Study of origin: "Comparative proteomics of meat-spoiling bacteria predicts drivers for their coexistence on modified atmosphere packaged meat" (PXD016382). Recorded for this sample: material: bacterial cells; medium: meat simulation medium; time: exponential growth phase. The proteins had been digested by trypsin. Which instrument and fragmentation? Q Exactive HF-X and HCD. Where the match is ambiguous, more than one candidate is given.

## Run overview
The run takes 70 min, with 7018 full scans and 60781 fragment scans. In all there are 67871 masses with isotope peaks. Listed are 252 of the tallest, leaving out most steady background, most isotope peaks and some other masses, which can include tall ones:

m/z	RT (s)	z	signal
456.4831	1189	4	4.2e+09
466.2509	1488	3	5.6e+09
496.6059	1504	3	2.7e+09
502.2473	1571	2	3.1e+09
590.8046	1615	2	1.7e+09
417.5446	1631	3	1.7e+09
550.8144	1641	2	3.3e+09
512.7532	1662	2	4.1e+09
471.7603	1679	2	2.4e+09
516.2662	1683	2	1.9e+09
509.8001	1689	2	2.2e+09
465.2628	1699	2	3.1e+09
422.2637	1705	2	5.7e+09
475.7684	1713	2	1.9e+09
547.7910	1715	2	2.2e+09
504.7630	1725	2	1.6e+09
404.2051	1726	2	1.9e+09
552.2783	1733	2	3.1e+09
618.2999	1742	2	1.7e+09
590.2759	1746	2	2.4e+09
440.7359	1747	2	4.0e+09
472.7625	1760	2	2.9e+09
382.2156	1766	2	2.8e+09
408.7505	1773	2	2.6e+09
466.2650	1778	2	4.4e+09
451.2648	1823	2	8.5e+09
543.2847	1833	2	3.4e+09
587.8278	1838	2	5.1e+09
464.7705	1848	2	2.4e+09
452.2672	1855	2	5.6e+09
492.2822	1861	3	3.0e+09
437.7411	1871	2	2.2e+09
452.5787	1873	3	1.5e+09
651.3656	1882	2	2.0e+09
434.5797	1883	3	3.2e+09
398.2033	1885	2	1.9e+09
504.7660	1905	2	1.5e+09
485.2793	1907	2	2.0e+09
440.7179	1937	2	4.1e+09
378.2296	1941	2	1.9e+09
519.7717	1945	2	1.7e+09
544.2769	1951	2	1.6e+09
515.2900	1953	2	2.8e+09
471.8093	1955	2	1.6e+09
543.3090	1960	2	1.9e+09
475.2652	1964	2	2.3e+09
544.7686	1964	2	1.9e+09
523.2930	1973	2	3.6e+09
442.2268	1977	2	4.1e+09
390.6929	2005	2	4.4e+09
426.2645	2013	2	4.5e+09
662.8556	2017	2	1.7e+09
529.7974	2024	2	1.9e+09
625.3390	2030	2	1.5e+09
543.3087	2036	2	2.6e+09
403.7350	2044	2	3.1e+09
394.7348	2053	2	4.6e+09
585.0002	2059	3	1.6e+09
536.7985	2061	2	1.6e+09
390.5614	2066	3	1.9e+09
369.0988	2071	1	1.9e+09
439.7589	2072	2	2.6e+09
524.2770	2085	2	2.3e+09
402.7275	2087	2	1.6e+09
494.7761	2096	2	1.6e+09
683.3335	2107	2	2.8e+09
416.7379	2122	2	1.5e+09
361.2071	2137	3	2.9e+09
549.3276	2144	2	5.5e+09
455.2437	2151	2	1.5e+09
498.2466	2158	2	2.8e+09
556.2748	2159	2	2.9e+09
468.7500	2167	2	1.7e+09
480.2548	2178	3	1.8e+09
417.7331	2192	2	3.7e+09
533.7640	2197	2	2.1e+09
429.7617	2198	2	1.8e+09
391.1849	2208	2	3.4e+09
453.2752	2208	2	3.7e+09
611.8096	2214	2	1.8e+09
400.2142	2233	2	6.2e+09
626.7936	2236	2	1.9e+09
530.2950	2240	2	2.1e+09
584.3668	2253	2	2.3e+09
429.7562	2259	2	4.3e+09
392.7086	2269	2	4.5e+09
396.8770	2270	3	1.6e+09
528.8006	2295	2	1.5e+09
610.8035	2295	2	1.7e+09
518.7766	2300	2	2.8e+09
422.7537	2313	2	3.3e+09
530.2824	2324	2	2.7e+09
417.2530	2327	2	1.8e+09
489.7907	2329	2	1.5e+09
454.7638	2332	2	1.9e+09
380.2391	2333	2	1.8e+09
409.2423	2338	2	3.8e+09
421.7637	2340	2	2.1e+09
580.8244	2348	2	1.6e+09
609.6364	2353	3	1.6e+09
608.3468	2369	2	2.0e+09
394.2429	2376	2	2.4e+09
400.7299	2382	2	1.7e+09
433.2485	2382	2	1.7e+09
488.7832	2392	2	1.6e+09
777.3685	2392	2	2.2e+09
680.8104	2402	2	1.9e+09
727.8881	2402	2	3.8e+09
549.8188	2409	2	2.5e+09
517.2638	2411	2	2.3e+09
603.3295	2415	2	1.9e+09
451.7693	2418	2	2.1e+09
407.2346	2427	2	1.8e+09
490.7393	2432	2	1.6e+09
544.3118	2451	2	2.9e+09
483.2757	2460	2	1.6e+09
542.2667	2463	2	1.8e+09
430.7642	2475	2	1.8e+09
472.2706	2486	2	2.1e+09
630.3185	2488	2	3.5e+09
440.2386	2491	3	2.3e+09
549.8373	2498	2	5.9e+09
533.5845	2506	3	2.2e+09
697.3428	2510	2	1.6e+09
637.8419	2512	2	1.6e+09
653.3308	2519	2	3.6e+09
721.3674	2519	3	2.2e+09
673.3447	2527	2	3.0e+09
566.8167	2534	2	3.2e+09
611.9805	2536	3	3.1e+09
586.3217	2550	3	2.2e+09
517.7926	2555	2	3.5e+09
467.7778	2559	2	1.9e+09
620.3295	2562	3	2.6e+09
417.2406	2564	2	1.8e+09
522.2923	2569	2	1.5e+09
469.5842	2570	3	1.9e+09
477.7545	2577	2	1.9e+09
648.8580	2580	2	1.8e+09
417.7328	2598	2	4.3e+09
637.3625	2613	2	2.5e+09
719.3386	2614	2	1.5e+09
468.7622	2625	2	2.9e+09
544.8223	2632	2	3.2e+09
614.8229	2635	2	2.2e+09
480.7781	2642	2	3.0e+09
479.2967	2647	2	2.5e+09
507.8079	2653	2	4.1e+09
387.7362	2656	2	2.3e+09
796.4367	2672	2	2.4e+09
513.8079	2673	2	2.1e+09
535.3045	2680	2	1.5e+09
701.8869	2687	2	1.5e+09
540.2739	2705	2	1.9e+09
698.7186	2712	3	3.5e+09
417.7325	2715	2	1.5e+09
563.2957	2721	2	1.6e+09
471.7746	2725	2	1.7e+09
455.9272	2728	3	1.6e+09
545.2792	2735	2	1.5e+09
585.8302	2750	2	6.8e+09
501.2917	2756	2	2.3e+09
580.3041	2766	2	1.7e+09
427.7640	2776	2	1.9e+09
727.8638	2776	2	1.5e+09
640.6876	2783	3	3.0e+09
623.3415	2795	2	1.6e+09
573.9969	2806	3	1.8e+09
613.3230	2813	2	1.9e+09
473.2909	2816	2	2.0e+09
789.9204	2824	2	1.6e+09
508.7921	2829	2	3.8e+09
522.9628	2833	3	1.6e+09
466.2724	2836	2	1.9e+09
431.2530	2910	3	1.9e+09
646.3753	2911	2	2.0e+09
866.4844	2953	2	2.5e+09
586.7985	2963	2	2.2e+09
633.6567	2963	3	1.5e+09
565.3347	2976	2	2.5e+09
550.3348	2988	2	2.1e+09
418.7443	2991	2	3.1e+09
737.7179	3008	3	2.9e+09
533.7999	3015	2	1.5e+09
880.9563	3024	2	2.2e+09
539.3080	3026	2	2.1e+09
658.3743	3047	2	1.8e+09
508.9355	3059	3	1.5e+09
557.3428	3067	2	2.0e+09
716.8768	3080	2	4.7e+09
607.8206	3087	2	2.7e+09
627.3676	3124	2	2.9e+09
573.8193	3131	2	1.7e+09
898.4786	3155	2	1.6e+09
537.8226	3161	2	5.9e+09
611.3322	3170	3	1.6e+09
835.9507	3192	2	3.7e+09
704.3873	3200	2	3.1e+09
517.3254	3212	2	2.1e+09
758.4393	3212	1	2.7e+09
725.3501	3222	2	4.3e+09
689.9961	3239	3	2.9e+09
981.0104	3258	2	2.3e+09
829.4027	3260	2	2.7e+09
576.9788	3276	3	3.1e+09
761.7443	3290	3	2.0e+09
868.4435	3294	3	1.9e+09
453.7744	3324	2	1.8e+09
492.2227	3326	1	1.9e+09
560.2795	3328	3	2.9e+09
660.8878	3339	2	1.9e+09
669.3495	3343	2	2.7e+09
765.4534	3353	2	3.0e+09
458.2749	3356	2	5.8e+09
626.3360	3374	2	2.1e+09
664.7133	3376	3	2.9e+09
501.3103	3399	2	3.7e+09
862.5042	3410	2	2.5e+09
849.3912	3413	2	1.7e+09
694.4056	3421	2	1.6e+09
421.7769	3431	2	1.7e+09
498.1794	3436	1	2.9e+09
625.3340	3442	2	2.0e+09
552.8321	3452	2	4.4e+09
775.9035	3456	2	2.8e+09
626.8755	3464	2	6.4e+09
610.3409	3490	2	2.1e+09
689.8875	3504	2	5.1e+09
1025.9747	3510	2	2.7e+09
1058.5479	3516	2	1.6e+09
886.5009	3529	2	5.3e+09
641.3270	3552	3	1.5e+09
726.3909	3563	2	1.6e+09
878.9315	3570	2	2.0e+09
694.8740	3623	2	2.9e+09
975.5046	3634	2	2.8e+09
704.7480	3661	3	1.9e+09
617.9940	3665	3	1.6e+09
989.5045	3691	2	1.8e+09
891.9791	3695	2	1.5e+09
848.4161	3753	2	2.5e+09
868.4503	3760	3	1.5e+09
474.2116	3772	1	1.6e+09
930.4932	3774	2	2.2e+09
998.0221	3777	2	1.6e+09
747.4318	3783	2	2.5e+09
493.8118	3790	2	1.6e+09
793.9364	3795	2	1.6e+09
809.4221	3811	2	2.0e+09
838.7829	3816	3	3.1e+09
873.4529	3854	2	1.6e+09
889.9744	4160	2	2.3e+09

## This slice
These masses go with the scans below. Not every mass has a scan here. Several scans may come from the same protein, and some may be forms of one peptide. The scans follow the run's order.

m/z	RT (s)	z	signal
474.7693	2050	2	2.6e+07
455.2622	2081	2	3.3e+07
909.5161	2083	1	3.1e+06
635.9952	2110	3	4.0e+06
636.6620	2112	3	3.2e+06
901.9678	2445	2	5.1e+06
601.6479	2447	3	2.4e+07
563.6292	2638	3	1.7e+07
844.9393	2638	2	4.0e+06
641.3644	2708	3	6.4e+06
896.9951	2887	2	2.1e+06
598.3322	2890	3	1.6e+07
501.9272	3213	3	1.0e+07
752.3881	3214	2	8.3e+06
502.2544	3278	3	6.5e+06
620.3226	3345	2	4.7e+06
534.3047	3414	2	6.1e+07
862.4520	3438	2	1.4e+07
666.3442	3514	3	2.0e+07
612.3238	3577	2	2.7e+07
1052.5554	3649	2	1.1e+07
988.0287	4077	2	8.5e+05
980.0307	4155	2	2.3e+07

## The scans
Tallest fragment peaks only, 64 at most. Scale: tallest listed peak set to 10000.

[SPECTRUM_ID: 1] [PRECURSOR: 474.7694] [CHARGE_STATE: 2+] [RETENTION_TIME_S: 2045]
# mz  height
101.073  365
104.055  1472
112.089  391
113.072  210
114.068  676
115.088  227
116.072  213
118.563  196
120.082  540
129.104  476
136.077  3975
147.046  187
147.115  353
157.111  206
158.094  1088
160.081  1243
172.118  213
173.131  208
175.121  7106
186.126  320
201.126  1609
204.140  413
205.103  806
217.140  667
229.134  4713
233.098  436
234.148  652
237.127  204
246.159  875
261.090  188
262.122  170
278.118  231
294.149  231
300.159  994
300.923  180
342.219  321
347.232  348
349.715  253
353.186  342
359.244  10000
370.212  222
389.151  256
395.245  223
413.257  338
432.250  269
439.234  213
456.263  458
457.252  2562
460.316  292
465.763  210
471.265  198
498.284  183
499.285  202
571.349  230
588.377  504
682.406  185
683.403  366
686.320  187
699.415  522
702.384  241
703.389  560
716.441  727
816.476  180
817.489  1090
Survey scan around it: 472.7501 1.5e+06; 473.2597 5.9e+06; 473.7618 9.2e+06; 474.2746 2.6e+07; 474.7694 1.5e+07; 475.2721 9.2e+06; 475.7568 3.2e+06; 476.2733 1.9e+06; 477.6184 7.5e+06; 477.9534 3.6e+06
Peaks accounted for:
m/z 147.115: y1 +K
m/z 234.148: y2 +S
m/z 347.232: y3 +L
m/z 460.316: y4 +L
m/z 588.377: y5 +Q
m/z 716.441: y6 +Q
m/z 817.489: y7 +T
m/z 233.098: b2 +MT
m/z 129.104: y1-H2O
m/z 571.349: y5-NH3
m/z 699.415: y6-NH3
m/z 349.715: y6-H2O++
m/z 205.103: a2
m/z 465.763: precursor-H2O++
m/z 101.073: immonium Q
m/z 104.055: immonium M
Call: MTQQLLSK
Match confidence: 0.90

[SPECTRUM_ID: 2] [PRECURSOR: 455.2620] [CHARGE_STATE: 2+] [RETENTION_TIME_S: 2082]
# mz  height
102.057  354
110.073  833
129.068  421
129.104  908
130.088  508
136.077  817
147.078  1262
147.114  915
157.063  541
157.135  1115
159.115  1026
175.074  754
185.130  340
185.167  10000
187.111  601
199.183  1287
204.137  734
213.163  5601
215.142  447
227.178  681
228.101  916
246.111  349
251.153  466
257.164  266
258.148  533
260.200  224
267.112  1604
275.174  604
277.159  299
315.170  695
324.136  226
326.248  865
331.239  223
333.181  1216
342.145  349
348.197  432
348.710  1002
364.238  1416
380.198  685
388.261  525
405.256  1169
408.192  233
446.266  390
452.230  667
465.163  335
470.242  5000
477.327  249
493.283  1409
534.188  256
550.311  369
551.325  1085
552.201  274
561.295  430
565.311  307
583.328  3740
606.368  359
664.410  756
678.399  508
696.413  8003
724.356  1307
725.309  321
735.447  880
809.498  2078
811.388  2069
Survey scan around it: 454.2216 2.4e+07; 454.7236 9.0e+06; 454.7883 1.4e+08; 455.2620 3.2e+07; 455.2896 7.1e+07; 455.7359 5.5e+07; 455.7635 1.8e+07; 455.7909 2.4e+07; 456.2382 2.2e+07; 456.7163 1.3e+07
Peaks accounted for:
m/z 147.114: y1 +K
m/z 275.174: y2 +Q
m/z 388.261: y3 +I
m/z 551.325: y4 +Y
m/z 664.410: y5 +L
m/z 735.447: y6 +A
m/z 175.074: b2 +SS
m/z 246.111: b3 +A
m/z 129.104: y1-H2O
m/z 130.088: y1-NH3
m/z 257.164: y2-H2O
m/z 258.148: y2-NH3
m/z 157.063: b2-H2O
m/z 228.101: b3-H2O
m/z 147.078: a2
m/z 136.077: immonium Y
Call: SSALYIQK
Match confidence: 0.90
Probable second peptide in the scan: VSYDDAIK (2+), giving b2 187.111, y2 260.200, y3 331.239, y4 446.266, y5 561.295, y6 724.356, y7 811.388

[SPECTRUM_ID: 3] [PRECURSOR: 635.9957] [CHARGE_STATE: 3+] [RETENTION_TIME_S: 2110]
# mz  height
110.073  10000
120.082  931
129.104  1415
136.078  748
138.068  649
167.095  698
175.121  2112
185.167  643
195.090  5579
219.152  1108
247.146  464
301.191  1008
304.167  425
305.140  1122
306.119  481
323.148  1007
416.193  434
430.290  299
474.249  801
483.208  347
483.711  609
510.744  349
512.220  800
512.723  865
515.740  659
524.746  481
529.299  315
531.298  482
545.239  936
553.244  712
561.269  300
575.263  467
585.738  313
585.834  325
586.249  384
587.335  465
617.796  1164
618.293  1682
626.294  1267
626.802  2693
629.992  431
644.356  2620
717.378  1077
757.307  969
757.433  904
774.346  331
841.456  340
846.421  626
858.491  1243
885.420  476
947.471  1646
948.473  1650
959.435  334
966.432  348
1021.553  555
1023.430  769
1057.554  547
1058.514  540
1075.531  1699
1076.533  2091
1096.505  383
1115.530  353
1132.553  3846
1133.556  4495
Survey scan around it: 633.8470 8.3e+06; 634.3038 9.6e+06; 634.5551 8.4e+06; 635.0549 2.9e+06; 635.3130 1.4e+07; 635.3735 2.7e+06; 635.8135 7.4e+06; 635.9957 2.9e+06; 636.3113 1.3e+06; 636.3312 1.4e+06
Peaks accounted for:
m/z 175.121: y1 +R
m/z 474.249: y4 +GQN
m/z 587.335: y5 +I
m/z 644.356: y6 +G
m/z 858.491: y8 +TI
m/z 1021.553: y9 +Y
m/z 416.193: b4
m/z 545.239: b5 +E
m/z 885.420: b8 +PDK
m/z 524.746: b9++ +Y
m/z 841.456: y8-NH3
m/z 515.740: b9-H2O++
m/z 629.992: precursor-H2O+++
m/z 136.078: immonium Y
Call: SRGDEPDKYTIGIGQNR
Match confidence: 0.99

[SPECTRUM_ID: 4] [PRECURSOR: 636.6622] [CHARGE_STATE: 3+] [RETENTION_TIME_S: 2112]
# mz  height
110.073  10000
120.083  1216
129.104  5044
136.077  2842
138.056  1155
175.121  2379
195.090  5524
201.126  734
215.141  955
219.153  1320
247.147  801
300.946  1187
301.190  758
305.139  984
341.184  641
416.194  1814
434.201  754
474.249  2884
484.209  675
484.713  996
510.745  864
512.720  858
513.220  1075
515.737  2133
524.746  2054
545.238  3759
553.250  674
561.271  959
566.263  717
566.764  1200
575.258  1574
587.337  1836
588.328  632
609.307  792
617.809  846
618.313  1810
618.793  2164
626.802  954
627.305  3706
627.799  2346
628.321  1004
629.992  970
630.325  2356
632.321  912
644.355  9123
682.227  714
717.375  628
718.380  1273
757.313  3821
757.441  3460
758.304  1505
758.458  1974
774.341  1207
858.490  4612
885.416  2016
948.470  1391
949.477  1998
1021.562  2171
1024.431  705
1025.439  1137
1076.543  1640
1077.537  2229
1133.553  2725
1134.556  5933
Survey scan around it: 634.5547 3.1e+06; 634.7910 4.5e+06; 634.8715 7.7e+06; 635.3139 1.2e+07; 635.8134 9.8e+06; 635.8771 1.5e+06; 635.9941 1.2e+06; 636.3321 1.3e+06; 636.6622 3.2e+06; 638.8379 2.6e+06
Peaks accounted for:
m/z 175.121: y1 +R
m/z 474.249: y4 +GQN
m/z 587.337: y5 +I
m/z 644.355: y6 +G
m/z 757.441: y7 +I
m/z 858.490: y8 +T
m/z 1021.562: y9 +Y
m/z 416.194: b4
m/z 545.238: b5 +E
m/z 885.416: b8 +PDK
m/z 524.746: b9++ +Y
m/z 515.737: b9-H2O++
m/z 566.263: b10-H2O++
m/z 629.992: precursor-H2O+++
m/z 341.184: int. PDK
m/z 136.077: immonium Y
m/z 566.764: b10-H2O++ M+1
m/z 630.325: precursor-H2O+++ M+1
Call: SRGDEPDKYTIGIGQNR picked at isotope +2
Match confidence: 0.99

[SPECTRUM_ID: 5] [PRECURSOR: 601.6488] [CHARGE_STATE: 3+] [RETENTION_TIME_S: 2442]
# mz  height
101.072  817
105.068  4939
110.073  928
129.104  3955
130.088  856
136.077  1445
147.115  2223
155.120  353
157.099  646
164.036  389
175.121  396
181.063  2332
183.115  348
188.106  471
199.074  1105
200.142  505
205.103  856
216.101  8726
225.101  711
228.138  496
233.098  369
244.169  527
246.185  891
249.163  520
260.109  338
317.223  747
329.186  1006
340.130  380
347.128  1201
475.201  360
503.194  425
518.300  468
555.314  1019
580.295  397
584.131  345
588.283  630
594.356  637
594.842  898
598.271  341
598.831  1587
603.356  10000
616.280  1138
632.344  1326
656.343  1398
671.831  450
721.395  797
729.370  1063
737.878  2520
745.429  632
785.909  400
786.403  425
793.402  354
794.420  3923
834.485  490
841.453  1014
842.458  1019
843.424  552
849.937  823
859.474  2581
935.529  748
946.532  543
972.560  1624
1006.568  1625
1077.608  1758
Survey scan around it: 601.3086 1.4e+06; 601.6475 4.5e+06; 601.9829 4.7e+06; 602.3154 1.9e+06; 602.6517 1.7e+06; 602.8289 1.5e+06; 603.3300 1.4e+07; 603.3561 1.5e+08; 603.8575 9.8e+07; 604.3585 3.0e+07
Peaks accounted for:
m/z 147.115: y1 +K
m/z 246.185: y2 +V
m/z 317.223: y3 +A
m/z 518.300: y5 +SN
m/z 632.344: y6 +N
m/z 745.429: y7 +I
m/z 859.474: y8 +N
m/z 972.560: y9 +I
m/z 555.314: y10++ +H
m/z 598.831: y11++ +S
m/z 656.343: y12++ +D
m/z 737.878: y13++ +Y
m/z 794.420: y14++ +L
m/z 216.101: b2 +SQ
m/z 329.186: b3 +L
m/z 129.104: y1-H2O
m/z 130.088: y1-NH3
m/z 729.370: y13-NH3++
m/z 785.909: y14-NH3++
m/z 849.937: y15-NH3++
m/z 199.074: b2-NH3
m/z 188.106: a2
m/z 200.142: int. IN-CO
m/z 225.101: int. SH
m/z 228.138: int. IN
m/z 340.130: int. DSH
m/z 503.194: int. YDSH
m/z 101.072: immonium Q
m/z 110.073: immonium H
m/z 136.077: immonium Y
Call: SQLYDSHININSNAVK
Match confidence: 0.99

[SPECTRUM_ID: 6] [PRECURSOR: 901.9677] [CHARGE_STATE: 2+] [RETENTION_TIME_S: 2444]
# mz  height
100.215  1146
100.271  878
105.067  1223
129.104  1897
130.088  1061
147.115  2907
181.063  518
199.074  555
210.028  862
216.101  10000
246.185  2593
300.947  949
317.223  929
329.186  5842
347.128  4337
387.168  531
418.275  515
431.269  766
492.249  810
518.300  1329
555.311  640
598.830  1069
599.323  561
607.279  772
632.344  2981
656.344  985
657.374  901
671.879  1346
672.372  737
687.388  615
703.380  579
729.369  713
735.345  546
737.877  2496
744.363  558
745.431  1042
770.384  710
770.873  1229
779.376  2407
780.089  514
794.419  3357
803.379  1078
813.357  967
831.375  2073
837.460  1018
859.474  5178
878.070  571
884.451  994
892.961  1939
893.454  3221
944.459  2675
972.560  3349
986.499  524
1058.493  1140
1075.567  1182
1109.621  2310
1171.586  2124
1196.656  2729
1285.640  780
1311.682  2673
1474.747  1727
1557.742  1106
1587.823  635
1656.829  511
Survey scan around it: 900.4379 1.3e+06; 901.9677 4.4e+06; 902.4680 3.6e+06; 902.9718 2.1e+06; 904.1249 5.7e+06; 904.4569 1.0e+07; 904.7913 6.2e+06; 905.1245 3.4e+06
The same neutral mass as scan 5, in a different charge state and at about the same time. Shared peaks include scan 5's y7, y8, y9, y10++, y11++, y12++, y13++ and y14++.
Peaks accounted for:
m/z 147.115: y1 +K
m/z 246.185: y2 +V
m/z 317.223: y3 +A
m/z 431.269: y4 +N
m/z 518.300: y5 +S
m/z 632.344: y6 +N
m/z 745.431: y7 +I
m/z 859.474: y8 +N
m/z 972.560: y9 +I
m/z 1109.621: y10 +H
m/z 555.311: y10++
m/z 1196.656: y11 +S
m/z 598.830: y11++
m/z 1311.682: y12 +D
m/z 656.344: y12++
m/z 1474.747: y13 +Y
m/z 737.877: y13++
m/z 1587.823: y14 +L
m/z 794.419: y14++
m/z 216.101: b2 +SQ
m/z 329.186: b3 +L
m/z 492.249: b4 +Y
m/z 607.279: b5 +D
m/z 831.375: b7 +SH
m/z 944.459: b8 +I
m/z 1171.586: b10 +NI
m/z 1285.640: b11 +N
m/z 1557.742: b14 +SNA
m/z 779.376: b14++
m/z 1656.829: b15 +V
m/z 129.104: y1-H2O
m/z 130.088: y1-NH3
m/z 729.369: y13-NH3++
m/z 199.074: b2-NH3
m/z 813.357: b7-H2O
m/z 735.345: b13-NH3++
m/z 803.379: a7
m/z 892.961: precursor-H2O++
m/z 893.454: precursor-NH3++
m/z 387.168: int. NSNA
Call: SQLYDSHININSNAVK
Match confidence: 0.99

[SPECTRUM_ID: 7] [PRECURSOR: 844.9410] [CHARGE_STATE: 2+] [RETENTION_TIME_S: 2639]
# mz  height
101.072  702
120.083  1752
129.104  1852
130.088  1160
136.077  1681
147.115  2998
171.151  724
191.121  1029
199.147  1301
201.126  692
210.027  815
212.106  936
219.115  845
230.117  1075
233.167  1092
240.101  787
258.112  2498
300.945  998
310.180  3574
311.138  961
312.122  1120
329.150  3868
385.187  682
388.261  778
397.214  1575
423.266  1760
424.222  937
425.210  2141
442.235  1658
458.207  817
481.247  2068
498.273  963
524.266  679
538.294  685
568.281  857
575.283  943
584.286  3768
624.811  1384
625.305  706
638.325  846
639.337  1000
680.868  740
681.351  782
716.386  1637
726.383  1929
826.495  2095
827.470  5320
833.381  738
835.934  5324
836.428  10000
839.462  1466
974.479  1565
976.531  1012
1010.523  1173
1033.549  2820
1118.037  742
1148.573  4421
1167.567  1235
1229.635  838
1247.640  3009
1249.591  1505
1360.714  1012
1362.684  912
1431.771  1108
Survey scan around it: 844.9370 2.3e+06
Peaks accounted for:
m/z 147.115: y1 +K
m/z 310.180: y2 +Y
m/z 423.266: y3 +I
m/z 538.294: y4 +D
m/z 639.337: y5 +T
m/z 726.383: y6 +S
m/z 839.462: y7 +L
m/z 976.531: y8 +H
m/z 1033.549: y9 +G
m/z 1148.573: y10 +D
m/z 1247.640: y11 +V
m/z 680.868: y12++ +L
m/z 1431.771: y13 +A
m/z 716.386: y13++
m/z 258.112: b2 +QE
m/z 329.150: b3 +A
m/z 442.235: b4 +L
m/z 129.104: y1-H2O
m/z 130.088: y1-NH3
m/z 1229.635: y11-H2O
m/z 240.101: b2-H2O
m/z 311.138: b3-H2O
m/z 312.122: b3-NH3
m/z 424.222: b4-H2O
m/z 425.210: b4-NH3
m/z 638.325: b6-H2O
m/z 1249.591: b12-NH3
m/z 681.351: b13-H2O++
m/z 101.072: a1
m/z 230.117: a2
m/z 835.934: precursor-H2O++
m/z 836.428: precursor-NH3++
m/z 201.126: int. LS
m/z 136.077: immonium Y
Call: QEALVDGHLSTDIYK
Match confidence: 0.99

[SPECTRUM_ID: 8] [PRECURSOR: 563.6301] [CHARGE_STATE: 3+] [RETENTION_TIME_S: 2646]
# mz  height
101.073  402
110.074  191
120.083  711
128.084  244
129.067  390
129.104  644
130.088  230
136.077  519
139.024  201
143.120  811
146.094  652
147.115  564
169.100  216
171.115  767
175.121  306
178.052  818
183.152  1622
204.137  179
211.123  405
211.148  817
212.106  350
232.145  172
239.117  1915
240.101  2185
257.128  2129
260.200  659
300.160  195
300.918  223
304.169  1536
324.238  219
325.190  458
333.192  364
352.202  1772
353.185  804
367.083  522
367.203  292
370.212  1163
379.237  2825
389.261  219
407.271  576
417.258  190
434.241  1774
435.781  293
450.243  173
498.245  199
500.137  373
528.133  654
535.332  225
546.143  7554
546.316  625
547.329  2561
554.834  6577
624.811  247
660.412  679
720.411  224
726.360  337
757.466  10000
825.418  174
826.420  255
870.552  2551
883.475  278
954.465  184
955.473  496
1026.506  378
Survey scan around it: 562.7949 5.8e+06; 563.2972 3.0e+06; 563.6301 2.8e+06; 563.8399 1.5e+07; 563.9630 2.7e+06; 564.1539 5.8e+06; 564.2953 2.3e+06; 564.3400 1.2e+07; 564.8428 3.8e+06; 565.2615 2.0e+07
Peaks accounted for:
m/z 147.115: y1 +K
m/z 726.360: y6
m/z 129.104: y1-H2O
m/z 130.088: y1-NH3
m/z 240.101: b2-H2O
m/z 101.073: a1
m/z 110.074: immonium H
m/z 136.077: immonium Y
Call: QEALVDGHLSTDIYK
Match confidence: 0.60

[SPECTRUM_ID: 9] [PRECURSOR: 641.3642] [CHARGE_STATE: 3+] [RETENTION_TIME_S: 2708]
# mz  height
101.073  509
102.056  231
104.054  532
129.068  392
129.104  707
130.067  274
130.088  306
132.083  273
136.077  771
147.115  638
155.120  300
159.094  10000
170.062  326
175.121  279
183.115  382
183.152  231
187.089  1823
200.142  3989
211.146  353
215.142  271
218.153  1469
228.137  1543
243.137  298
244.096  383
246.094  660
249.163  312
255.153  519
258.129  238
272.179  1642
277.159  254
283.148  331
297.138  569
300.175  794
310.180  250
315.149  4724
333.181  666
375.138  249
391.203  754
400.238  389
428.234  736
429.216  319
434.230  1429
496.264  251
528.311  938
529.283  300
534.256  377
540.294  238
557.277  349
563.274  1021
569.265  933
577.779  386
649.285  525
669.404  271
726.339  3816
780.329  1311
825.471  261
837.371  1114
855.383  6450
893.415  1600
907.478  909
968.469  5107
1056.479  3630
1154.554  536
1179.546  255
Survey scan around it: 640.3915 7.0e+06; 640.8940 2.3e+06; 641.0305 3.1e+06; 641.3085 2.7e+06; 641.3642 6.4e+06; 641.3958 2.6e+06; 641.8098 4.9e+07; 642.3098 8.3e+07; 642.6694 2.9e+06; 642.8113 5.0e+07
Peaks accounted for:
m/z 147.115: y1 +K
m/z 540.294: y4 +HQQ
m/z 825.471: y7 +TLA
m/z 200.142: b2 +KA
m/z 669.404: b6
m/z 129.104: y1-H2O
m/z 130.088: y1-NH3
m/z 183.115: b2-NH3
m/z 101.073: immonium Q
m/z 102.056: immonium E
Call: KALDQIINEATLAHQQK picked at isotope +1
Match confidence: 0.40

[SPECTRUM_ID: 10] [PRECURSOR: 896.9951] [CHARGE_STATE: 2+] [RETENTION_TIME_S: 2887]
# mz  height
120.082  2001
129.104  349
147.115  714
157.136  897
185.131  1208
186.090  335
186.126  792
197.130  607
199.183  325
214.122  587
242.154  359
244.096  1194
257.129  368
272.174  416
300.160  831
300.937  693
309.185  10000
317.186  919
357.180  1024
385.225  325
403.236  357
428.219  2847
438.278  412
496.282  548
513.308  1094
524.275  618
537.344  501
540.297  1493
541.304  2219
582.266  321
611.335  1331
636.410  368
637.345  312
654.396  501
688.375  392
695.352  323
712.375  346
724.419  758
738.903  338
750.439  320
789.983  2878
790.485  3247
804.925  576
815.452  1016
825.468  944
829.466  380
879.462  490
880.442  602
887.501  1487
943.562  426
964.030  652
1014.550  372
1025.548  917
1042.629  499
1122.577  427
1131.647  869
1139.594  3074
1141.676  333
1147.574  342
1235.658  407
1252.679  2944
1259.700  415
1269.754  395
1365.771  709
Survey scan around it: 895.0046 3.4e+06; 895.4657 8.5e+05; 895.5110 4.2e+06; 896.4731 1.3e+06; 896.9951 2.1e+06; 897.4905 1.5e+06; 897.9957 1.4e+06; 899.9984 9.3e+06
Peaks accounted for:
m/z 147.115: y1 +K
m/z 403.236: y3 +QQ
m/z 540.297: y4 +H
m/z 611.335: y5 +A
m/z 724.419: y6 +L
m/z 825.468: y7 +T
m/z 1025.548: y9 +EA
m/z 1139.594: y10 +N
m/z 1252.679: y11 +I
m/z 1365.771: y12 +I
m/z 804.925: y14++ +DQ
m/z 185.131: b2 +AL
m/z 300.160: b3 +D
m/z 428.219: b4 +Q
m/z 541.304: b5 +I
m/z 654.396: b6 +I
m/z 129.104: y1-H2O
m/z 385.225: y3-H2O
m/z 1122.577: y10-NH3
m/z 738.903: y13-NH3++
m/z 524.275: b5-NH3
m/z 879.462: b8-H2O
m/z 157.136: a2
m/z 513.308: a5
m/z 357.180: int. LDQ
Call: ALDQIINEATLAHQQK
Match confidence: 0.99

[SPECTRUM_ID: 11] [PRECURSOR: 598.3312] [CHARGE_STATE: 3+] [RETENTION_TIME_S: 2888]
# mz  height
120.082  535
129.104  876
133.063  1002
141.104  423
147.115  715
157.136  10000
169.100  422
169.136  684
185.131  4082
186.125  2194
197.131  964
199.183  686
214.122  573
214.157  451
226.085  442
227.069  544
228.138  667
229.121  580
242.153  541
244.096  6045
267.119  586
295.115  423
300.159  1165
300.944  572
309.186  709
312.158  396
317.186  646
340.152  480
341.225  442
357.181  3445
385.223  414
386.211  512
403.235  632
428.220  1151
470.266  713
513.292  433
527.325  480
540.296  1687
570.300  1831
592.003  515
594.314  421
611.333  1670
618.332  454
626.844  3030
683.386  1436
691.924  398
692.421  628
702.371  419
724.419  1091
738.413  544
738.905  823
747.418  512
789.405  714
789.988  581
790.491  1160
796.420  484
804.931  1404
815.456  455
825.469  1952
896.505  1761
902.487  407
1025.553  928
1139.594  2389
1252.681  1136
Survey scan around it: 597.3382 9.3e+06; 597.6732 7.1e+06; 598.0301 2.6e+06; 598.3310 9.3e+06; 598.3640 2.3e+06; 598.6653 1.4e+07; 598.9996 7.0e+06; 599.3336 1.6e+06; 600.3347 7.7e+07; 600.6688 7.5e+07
The same neutral mass as scan 10, at another charge and at about the same time. Recurring here: scan 10's y4, y5, y6, y7, y9, y10, y11 and y14++.
Peaks accounted for:
m/z 147.115: y1 +K
m/z 403.235: y3 +QQ
m/z 540.296: y4 +H
m/z 611.333: y5 +A
m/z 724.419: y6 +L
m/z 825.469: y7 +T
m/z 896.505: y8 +A
m/z 1025.553: y9 +E
m/z 1139.594: y10 +N
m/z 570.300: y10++
m/z 1252.681: y11 +I
m/z 626.844: y11++
m/z 683.386: y12++ +I
m/z 747.418: y13++ +Q
m/z 804.931: y14++ +D
m/z 185.131: b2 +AL
m/z 300.159: b3 +D
m/z 428.220: b4 +Q
m/z 129.104: y1-H2O
m/z 385.223: y3-H2O
m/z 386.211: y3-NH3
m/z 618.332: y11-NH3++
m/z 738.413: y13-H2O++
m/z 738.905: y13-NH3++
m/z 796.420: y14-NH3++
m/z 157.136: a2
m/z 214.157: int. QI-CO
m/z 228.138: int. IN
m/z 229.121: int. LD
m/z 242.153: int. QI
m/z 244.096: int. DQ
m/z 341.225: int. IIN
m/z 357.181: int. LDQ
m/z 470.266: int. LDQI
Call: ALDQIINEATLAHQQK
Match confidence: 0.99

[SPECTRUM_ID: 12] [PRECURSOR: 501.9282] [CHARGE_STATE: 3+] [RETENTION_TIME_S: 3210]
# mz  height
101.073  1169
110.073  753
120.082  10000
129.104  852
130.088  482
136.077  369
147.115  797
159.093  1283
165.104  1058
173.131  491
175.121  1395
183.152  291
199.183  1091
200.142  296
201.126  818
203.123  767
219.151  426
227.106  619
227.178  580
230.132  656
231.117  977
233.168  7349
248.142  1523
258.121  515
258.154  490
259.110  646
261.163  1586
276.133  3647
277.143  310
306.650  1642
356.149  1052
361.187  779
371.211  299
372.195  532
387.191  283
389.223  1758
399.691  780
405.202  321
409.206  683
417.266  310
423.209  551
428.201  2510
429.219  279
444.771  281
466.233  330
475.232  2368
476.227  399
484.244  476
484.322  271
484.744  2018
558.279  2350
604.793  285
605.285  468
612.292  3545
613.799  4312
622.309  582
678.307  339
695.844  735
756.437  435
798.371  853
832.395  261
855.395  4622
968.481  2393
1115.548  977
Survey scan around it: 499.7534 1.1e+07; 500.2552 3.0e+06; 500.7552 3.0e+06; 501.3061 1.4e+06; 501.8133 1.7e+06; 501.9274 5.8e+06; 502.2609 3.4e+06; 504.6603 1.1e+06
Peaks accounted for:
m/z 175.121: y1 +R
m/z 361.187: y3 +GE
m/z 475.232: y4 +N
m/z 612.292: y5 +H
m/z 306.650: y5++
m/z 798.371: y6 +W
m/z 399.691: y6++
m/z 855.395: y7 +G
m/z 428.201: y7++
m/z 968.481: y8 +L
m/z 484.744: y8++
m/z 1115.548: y9 +F
m/z 558.279: y9++
m/z 622.309: y10++ +Q
m/z 695.844: y11++ +F
m/z 261.163: b2 +LF
m/z 389.223: b3 +Q
m/z 476.227: y8-NH3++
m/z 613.799: y10-NH3++
m/z 371.211: b3-H2O
m/z 372.195: b3-NH3
m/z 233.168: a2
m/z 423.209: int. FQF
m/z 101.073: immonium Q
m/z 110.073: immonium H
m/z 120.082: immonium F
m/z 159.093: immonium W
Call: LFQFLGWHNGER
Match confidence: 0.99

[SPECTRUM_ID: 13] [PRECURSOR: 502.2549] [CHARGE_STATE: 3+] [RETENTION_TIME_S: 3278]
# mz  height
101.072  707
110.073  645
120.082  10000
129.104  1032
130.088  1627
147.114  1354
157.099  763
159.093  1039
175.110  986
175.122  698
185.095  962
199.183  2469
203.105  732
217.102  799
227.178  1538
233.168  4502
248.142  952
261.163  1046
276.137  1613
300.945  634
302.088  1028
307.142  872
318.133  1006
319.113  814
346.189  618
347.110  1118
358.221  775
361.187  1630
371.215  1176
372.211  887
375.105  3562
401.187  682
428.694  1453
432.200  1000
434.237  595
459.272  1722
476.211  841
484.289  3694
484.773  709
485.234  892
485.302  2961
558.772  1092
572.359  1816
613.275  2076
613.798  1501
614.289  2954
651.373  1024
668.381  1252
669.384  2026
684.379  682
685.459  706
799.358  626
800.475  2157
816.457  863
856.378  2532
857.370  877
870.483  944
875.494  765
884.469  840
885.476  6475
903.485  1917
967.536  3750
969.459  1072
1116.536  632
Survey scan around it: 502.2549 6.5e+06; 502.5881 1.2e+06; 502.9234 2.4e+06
Against scan 12, this peptide measures about 0.98 Da heavier. Shared peaks include that scan's b2, y1 and y3. Moved by the same mass, divided by the ion's charge: scan 12's y4 to 476.211, y5 to 613.275, y5++ to 307.142, y6 to 799.358, y7 to 856.378.
Peaks accounted for:
m/z 175.122: y1 +R
m/z 361.187: y3 +GE
m/z 476.211: y4 +N(deam)
m/z 613.275: y5 +H
m/z 307.142: y5++
m/z 799.358: y6 +W
m/z 856.378: y7 +G
m/z 428.694: y7++
m/z 969.459: y8 +L
m/z 485.234: y8++
m/z 1116.536: y9 +F
m/z 558.772: y9++
m/z 261.163: b2 +LF
m/z 613.798: y10-H2O++
m/z 614.289: y10-NH3++
m/z 371.215: b3-H2O
m/z 233.168: a2
m/z 101.072: immonium Q
m/z 110.073: immonium H
m/z 120.082: immonium F
m/z 159.093: immonium W
Call: LFQFLGWHN(deam)GER
Match confidence: 0.99

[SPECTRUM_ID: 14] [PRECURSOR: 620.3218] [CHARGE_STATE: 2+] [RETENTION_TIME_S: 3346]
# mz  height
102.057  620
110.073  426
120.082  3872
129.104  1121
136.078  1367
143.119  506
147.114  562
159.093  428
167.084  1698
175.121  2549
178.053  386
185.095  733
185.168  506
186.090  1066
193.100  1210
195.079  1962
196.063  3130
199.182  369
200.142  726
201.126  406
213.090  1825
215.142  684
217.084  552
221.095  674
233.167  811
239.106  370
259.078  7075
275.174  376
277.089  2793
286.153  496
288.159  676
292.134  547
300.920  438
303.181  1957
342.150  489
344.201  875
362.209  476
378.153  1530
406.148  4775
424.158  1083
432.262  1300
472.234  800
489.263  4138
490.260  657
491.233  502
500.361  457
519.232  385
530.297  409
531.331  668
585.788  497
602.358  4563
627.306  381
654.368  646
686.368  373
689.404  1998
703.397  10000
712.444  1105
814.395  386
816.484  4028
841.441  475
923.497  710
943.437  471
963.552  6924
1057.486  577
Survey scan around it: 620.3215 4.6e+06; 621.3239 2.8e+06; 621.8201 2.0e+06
Peaks accounted for:
m/z 175.121: y1 +R
m/z 303.181: y2 +Q
m/z 489.263: y3 +W
m/z 703.397: y5 +TL
m/z 816.484: y6 +L
m/z 963.552: y7 +F
m/z 277.089: b2 +EM(ox)
m/z 424.158: b3 +F
m/z 286.153: y2-NH3
m/z 472.234: y3-NH3
m/z 686.368: y5-NH3
m/z 213.090: b2-CH4SO
m/z 259.078: b2-H2O
m/z 406.148: b3-H2O
m/z 519.232: b4-H2O
m/z 102.057: a1
m/z 215.142: int. LT
m/z 120.082: immonium F
m/z 159.093: immonium W
Call: EM(ox)FLTLWQR
Match confidence: 0.99

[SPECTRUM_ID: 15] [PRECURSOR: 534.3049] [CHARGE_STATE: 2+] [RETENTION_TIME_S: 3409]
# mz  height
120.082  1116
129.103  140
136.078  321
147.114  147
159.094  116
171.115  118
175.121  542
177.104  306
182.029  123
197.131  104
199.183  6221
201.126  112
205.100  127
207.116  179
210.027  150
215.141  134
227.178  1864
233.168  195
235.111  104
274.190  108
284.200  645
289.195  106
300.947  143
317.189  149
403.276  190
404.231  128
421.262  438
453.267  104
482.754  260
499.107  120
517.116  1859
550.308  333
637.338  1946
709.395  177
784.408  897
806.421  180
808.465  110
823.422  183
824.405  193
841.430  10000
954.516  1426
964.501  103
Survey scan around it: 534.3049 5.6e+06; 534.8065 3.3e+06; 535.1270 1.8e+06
Peaks accounted for:
m/z 175.121: y1 +R
m/z 274.190: y2 +V
m/z 421.262: y3 +F
m/z 550.308: y4 +E
m/z 637.338: y5 +S
m/z 784.408: y6 +F
m/z 841.430: y7 +G
m/z 954.516: y8 +L
m/z 227.178: b2 +LL
m/z 284.200: b3 +G
m/z 404.231: y3-NH3
m/z 823.422: y7-H2O
m/z 824.405: y7-NH3
m/z 199.183: a2
m/z 171.115: int. LG
m/z 177.104: int. GF-CO
m/z 205.100: int. GF
m/z 207.116: int. FS-CO
m/z 235.111: int. FS
m/z 120.082: immonium F
Call: LLGFSEFVR
Match confidence: 0.99

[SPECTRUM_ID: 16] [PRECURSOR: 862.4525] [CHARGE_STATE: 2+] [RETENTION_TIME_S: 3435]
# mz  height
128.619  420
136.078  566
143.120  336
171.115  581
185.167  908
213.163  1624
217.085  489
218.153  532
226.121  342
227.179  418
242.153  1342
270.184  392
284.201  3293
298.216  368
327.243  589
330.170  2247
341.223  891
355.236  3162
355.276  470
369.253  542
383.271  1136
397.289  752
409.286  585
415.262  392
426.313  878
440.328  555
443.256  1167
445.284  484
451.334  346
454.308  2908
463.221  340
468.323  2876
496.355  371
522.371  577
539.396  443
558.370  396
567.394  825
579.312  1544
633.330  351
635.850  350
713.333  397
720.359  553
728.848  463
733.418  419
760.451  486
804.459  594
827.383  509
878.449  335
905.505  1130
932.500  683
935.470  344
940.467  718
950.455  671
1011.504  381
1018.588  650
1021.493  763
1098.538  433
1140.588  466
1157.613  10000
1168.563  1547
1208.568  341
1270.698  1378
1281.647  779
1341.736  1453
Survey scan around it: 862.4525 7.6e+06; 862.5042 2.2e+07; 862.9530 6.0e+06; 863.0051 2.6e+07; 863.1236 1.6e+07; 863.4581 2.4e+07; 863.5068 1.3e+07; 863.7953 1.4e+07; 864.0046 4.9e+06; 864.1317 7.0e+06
Peaks accounted for:
m/z 463.221: y4
m/z 633.330: y6 +GI
m/z 720.359: y7 +S
m/z 950.455: y9 +TE
m/z 1021.493: y10 +A
m/z 1168.563: y11 +F
m/z 1281.647: y12 +I
m/z 217.085: b2 +TD
m/z 330.170: b3 +L
m/z 443.256: b4 +I
m/z 415.262: a4
Call: TDLIIFATESGIDNSK
Match confidence: 0.90
Probable second peptide in the scan: LVAVALPQGDMALNIAK (2+), giving b2 213.163, y2 218.153, b3 284.201, b4 383.271, y4 445.284, b5 454.308, y5 558.370, b6 567.394, y7 760.451, y9 932.500, y11 1157.613, y12 1270.698, y13 1341.736

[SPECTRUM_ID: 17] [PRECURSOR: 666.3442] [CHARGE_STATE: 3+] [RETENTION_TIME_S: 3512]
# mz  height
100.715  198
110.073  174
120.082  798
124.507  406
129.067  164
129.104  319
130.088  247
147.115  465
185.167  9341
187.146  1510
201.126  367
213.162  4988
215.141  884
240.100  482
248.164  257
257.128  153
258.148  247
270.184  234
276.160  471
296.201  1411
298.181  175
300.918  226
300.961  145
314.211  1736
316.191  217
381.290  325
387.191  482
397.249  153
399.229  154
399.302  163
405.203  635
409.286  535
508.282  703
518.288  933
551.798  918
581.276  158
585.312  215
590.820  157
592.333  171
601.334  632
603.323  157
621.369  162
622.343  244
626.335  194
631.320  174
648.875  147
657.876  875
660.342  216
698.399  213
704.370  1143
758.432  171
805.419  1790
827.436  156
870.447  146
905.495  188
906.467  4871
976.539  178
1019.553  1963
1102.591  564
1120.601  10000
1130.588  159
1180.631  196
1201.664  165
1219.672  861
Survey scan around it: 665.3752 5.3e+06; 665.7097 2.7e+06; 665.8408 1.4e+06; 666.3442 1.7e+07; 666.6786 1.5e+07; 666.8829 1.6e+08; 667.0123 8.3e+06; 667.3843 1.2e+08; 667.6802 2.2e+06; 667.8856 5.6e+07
Peaks accounted for:
m/z 147.115: y1 +K
m/z 248.164: y2 +T
m/z 508.282: y4 +PY
m/z 621.369: y5 +L
m/z 758.432: y6 +H
m/z 905.495: y7 +F
m/z 976.539: y8 +A
m/z 1180.631: y10 +GF
m/z 590.820: y10++
m/z 626.335: y11++ +A
m/z 257.128: b2 +QQ
m/z 129.104: y1-H2O
m/z 130.088: y1-NH3
m/z 240.100: b2-NH3
m/z 581.276: b5-H2O
m/z 660.342: precursor-H2O+++
m/z 110.073: immonium H
m/z 120.082: immonium F
Call: QQLNDFAGFAFHLPYTK
Match confidence: 0.90
Probable second peptide in the scan: IVTLTTWLEEK (2+), giving b2 213.162, y2 276.160, b3 314.211, y3 405.203, y4 518.288, y5 704.370, y6 805.419, y7 906.467, y8 1019.553, y9 1120.601, y10 1219.672

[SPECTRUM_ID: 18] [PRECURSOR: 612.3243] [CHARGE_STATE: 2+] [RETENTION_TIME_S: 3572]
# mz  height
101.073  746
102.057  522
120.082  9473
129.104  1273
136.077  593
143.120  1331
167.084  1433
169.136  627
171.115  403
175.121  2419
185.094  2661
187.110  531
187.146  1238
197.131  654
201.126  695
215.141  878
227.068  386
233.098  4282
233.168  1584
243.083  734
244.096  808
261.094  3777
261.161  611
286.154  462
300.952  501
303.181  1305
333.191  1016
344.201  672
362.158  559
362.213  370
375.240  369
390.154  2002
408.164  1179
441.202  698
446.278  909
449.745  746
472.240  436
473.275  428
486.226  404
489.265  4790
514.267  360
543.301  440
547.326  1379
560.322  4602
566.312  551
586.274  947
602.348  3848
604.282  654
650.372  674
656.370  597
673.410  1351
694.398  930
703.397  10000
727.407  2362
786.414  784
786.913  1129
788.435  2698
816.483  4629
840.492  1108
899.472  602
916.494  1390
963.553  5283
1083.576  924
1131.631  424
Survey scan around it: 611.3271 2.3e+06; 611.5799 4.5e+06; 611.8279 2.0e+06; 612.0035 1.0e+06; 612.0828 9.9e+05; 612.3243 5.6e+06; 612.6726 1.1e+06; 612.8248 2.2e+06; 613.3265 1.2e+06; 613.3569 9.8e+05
Relative to scan 14, this peptide measures about 16.00 Da lighter. Shared peaks include scan 14's y1, y2, y3, y5, y6 and y7. Shifted by that mass: that scan's b2 to 261.094, b3 to 408.164.
Peaks accounted for:
m/z 175.121: y1 +R
m/z 303.181: y2 +Q
m/z 489.265: y3 +W
m/z 602.348: y4 +L
m/z 703.397: y5 +T
m/z 816.483: y6 +L
m/z 963.553: y7 +F
m/z 261.094: b2 +EM
m/z 408.164: b3 +F
m/z 286.154: y2-NH3
m/z 472.240: y3-NH3
m/z 473.275: y7-H2O++
m/z 243.083: b2-H2O
m/z 390.154: b3-H2O
m/z 604.282: b5-H2O
m/z 102.057: a1
m/z 233.098: a2
m/z 187.146: int. LT-CO
m/z 197.131: int. LT-H2O
m/z 215.141: int. LT
m/z 233.168: int. FL-CO
m/z 261.161: int. FL
m/z 344.201: int. FLT-H2O
m/z 362.213: int. FLT
m/z 101.073: immonium Q
m/z 120.082: immonium F
Call: EMFLTLWQR
Match confidence: 0.99

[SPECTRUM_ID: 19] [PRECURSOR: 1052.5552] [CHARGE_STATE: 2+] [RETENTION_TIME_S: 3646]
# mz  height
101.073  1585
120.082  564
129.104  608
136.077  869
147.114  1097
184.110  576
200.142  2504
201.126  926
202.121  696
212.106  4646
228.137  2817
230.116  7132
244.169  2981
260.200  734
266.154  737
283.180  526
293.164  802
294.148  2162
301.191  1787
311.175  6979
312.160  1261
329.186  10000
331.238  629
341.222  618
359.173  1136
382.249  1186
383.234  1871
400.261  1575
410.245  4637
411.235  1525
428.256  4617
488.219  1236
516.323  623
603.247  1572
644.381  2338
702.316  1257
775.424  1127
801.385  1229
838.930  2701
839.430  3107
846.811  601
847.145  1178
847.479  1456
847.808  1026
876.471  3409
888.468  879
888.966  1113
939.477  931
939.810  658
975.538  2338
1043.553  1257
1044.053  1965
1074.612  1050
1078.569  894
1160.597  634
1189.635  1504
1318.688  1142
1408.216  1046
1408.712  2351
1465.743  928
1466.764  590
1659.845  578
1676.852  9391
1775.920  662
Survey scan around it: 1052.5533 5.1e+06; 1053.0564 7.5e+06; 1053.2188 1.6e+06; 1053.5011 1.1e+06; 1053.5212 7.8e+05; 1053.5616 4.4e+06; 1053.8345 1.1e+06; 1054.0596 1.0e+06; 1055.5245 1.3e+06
Peaks accounted for:
m/z 147.114: y1 +K
m/z 260.200: y2 +I
m/z 331.238: y3 +A
m/z 516.323: y5 +NA
m/z 644.381: y7 +GA
m/z 775.424: y8 +M
m/z 876.471: y9 +T
m/z 975.538: y10 +V
m/z 1074.612: y11 +V
m/z 1189.635: y12 +D
m/z 1318.688: y13 +E
m/z 1465.743: y14 +F
m/z 1676.852: y16 +PN
m/z 838.930: y16++
m/z 1775.920: y17 +V
m/z 888.468: y17++
m/z 230.116: b2 +QT
m/z 329.186: b3 +V
m/z 428.256: b4 +V
m/z 129.104: y1-H2O
m/z 212.106: b2-H2O
m/z 311.175: b3-H2O
m/z 312.160: b3-NH3
m/z 410.245: b4-H2O
m/z 101.073: a1
m/z 202.121: a2
m/z 301.191: a3
m/z 400.261: a4
m/z 1043.553: precursor-H2O++
m/z 201.126: int. TV
m/z 359.173: int. PNF
m/z 488.219: int. PNFE
m/z 603.247: int. PNFED
m/z 702.316: int. PNFEDV
m/z 120.082: immonium F
m/z 839.430: y16++ M+1
m/z 888.966: y17++ M+1
m/z 1044.053: precursor-H2O++ M+1
Call: QTVVPNFEDVVTMGANAAIK
Match confidence: 0.99

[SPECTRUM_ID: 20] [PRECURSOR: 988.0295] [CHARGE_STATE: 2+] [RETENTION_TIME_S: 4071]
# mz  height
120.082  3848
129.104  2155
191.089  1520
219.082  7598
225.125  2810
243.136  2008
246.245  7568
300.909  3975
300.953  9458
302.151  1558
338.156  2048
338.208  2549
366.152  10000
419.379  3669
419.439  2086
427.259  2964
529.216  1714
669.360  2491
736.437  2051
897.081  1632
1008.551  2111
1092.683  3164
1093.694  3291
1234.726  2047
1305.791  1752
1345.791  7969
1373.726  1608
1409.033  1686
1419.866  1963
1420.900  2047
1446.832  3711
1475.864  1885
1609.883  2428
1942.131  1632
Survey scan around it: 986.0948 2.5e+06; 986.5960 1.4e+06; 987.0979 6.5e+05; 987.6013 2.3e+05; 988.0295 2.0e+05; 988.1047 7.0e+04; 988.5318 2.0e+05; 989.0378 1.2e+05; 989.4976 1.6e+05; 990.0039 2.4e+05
Peaks accounted for:
m/z 1345.791: y12
m/z 1446.832: y13 +T
m/z 219.082: b2 +M(ox)A
m/z 366.152: b3 +F
m/z 529.216: b4 +Y
m/z 129.104: y1-H2O
m/z 302.151: b3-CH4SO
m/z 191.089: a2
m/z 338.156: a3
m/z 120.082: immonium F
Call: M(ox)AFYTPNYVLDLVTLAK
Match confidence: 0.90

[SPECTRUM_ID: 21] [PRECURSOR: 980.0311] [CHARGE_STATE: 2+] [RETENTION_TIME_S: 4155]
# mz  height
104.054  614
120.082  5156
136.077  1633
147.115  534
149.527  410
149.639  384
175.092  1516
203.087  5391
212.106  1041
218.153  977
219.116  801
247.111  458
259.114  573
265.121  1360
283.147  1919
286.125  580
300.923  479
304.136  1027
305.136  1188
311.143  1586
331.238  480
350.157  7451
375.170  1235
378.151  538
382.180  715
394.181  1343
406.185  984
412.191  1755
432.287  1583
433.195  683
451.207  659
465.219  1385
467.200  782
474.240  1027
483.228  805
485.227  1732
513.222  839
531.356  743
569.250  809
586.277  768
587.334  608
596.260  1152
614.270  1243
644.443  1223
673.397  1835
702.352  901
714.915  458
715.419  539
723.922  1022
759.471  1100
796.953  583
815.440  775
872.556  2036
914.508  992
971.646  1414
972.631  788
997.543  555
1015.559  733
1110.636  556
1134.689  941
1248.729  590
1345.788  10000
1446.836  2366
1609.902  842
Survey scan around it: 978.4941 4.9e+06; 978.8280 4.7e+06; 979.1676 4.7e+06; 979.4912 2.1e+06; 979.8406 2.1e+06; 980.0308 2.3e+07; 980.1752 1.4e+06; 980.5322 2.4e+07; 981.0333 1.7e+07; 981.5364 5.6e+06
Against scan 20, the neutral mass is about 16.00 Da lighter. The peaks in common include scan 20's y12 and y13. Shifted by that mass: scan 20's b2 to 203.087, b3 to 350.157, b4 to 513.222.
Peaks accounted for:
m/z 147.115: y1 +K
m/z 218.153: y2 +A
m/z 331.238: y3 +L
m/z 432.287: y4 +T
m/z 531.356: y5 +V
m/z 644.443: y6 +L
m/z 759.471: y7 +D
m/z 872.556: y8 +L
m/z 1134.689: y10 +YV
m/z 1248.729: y11 +N
m/z 1345.788: y12 +P
m/z 673.397: y12++
m/z 1446.836: y13 +T
m/z 723.922: y13++
m/z 1609.902: y14 +Y
m/z 914.508: y16++ +AF
m/z 203.087: b2 +MA
m/z 350.157: b3 +F
m/z 513.222: b4 +Y
m/z 614.270: b5 +T
m/z 714.915: y13-H2O++
m/z 596.260: b5-H2O
m/z 175.092: a2
m/z 485.227: a4
m/z 586.277: a5
m/z 212.106: int. PN
m/z 219.116: int. AF
m/z 247.111: int. YT-H2O
m/z 265.121: int. YT
m/z 283.147: int. FY-CO
m/z 311.143: int. FY
m/z 375.170: int. PNY
m/z 382.180: int. AFY
m/z 394.181: int. FYT-H2O
m/z 412.191: int. FYT
m/z 474.240: int. PNYV
m/z 483.228: int. AFYT
m/z 702.352: int. PNYVLD
m/z 104.054: immonium M
m/z 120.082: immonium F
m/z 136.077: immonium Y
m/z 715.419: y13-H2O++ M+1
Call: MAFYTPNYVLDLVTLAK
Match confidence: 0.99

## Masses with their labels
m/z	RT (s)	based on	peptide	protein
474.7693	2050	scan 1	MTQQLLSK	Hydroxymethylglutaryl-CoA synthase (A0AB35G0E6)
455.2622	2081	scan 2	SSALYIQK	Hydroxymethylglutaryl-CoA synthase (A0AB35G0E6)
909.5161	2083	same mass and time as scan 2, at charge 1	SSALYIQK	Hydroxymethylglutaryl-CoA synthase (A0AB35G0E6)
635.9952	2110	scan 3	SRGDEPDKYTIGIGQNR	Hydroxymethylglutaryl-CoA synthase (A0AB35G0E6)
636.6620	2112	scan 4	SRGDEPDKYTIGIGQNR picked at isotope +2	Hydroxymethylglutaryl-CoA synthase (A0AB35G0E6)
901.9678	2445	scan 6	SQLYDSHININSNAVK	Hydroxymethylglutaryl-CoA synthase (A0AB35G0E6)
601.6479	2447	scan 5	SQLYDSHININSNAVK	Hydroxymethylglutaryl-CoA synthase (A0AB35G0E6)
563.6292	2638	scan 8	QEALVDGHLSTDIYK (uncertain)	Hydroxymethylglutaryl-CoA synthase (A0AB35G0E6), if the peptide is right
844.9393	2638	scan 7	QEALVDGHLSTDIYK	Hydroxymethylglutaryl-CoA synthase (A0AB35G0E6)
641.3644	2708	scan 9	KALDQIINEATLAHQQK picked at isotope +1 (only a guess)	Hydroxymethylglutaryl-CoA synthase (A0AB35G0E6), if the peptide is right
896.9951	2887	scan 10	ALDQIINEATLAHQQK	Hydroxymethylglutaryl-CoA synthase (A0AB35G0E6)
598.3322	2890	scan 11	ALDQIINEATLAHQQK	Hydroxymethylglutaryl-CoA synthase (A0AB35G0E6)
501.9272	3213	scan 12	LFQFLGWHNGER	Hydroxymethylglutaryl-CoA synthase (A0AB35G0E6)
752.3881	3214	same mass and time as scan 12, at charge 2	LFQFLGWHNGER	Hydroxymethylglutaryl-CoA synthase (A0AB35G0E6)
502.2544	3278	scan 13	LFQFLGWHN(deam)GER	Hydroxymethylglutaryl-CoA synthase (A0AB35G0E6)
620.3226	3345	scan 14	EM(ox)FLTLWQR	Hydroxymethylglutaryl-CoA synthase (A0AB35G0E6)
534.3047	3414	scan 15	LLGFSEFVR	Hydroxymethylglutaryl-CoA synthase (A0AB35G0E6)
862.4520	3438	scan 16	TDLIIFATESGIDNSK	Hydroxymethylglutaryl-CoA synthase (A0AB35G0E6)
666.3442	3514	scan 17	QQLNDFAGFAFHLPYTK	Hydroxymethylglutaryl-CoA synthase (A0AB35G0E6)
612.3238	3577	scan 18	EMFLTLWQR	Hydroxymethylglutaryl-CoA synthase (A0AB35G0E6)
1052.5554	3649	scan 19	QTVVPNFEDVVTMGANAAIK	Hydroxymethylglutaryl-CoA synthase (A0AB35G0E6)
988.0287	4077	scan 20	M(ox)AFYTPNYVLDLVTLAK	Hydroxymethylglutaryl-CoA synthase (A0AB35G0E6)
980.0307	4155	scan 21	MAFYTPNYVLDLVTLAK	Hydroxymethylglutaryl-CoA synthase (A0AB35G0E6)

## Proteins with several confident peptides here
- Scans 1, 2, 3, 4, 5, 6, 7, 10, 11, 12, 13, 14, 15, 16, 17, 18, 19, 20 and 21: 13 peptides of Hydroxymethylglutaryl-CoA synthase (KII88_06345, A0AB35G0E6). These scans cover residues 8-61, 71-103, 192-215, 222-238, 243-258, 331-338, 353-368 and 372-383 of its 386 residues. Scans 8 and 9 may belong here too.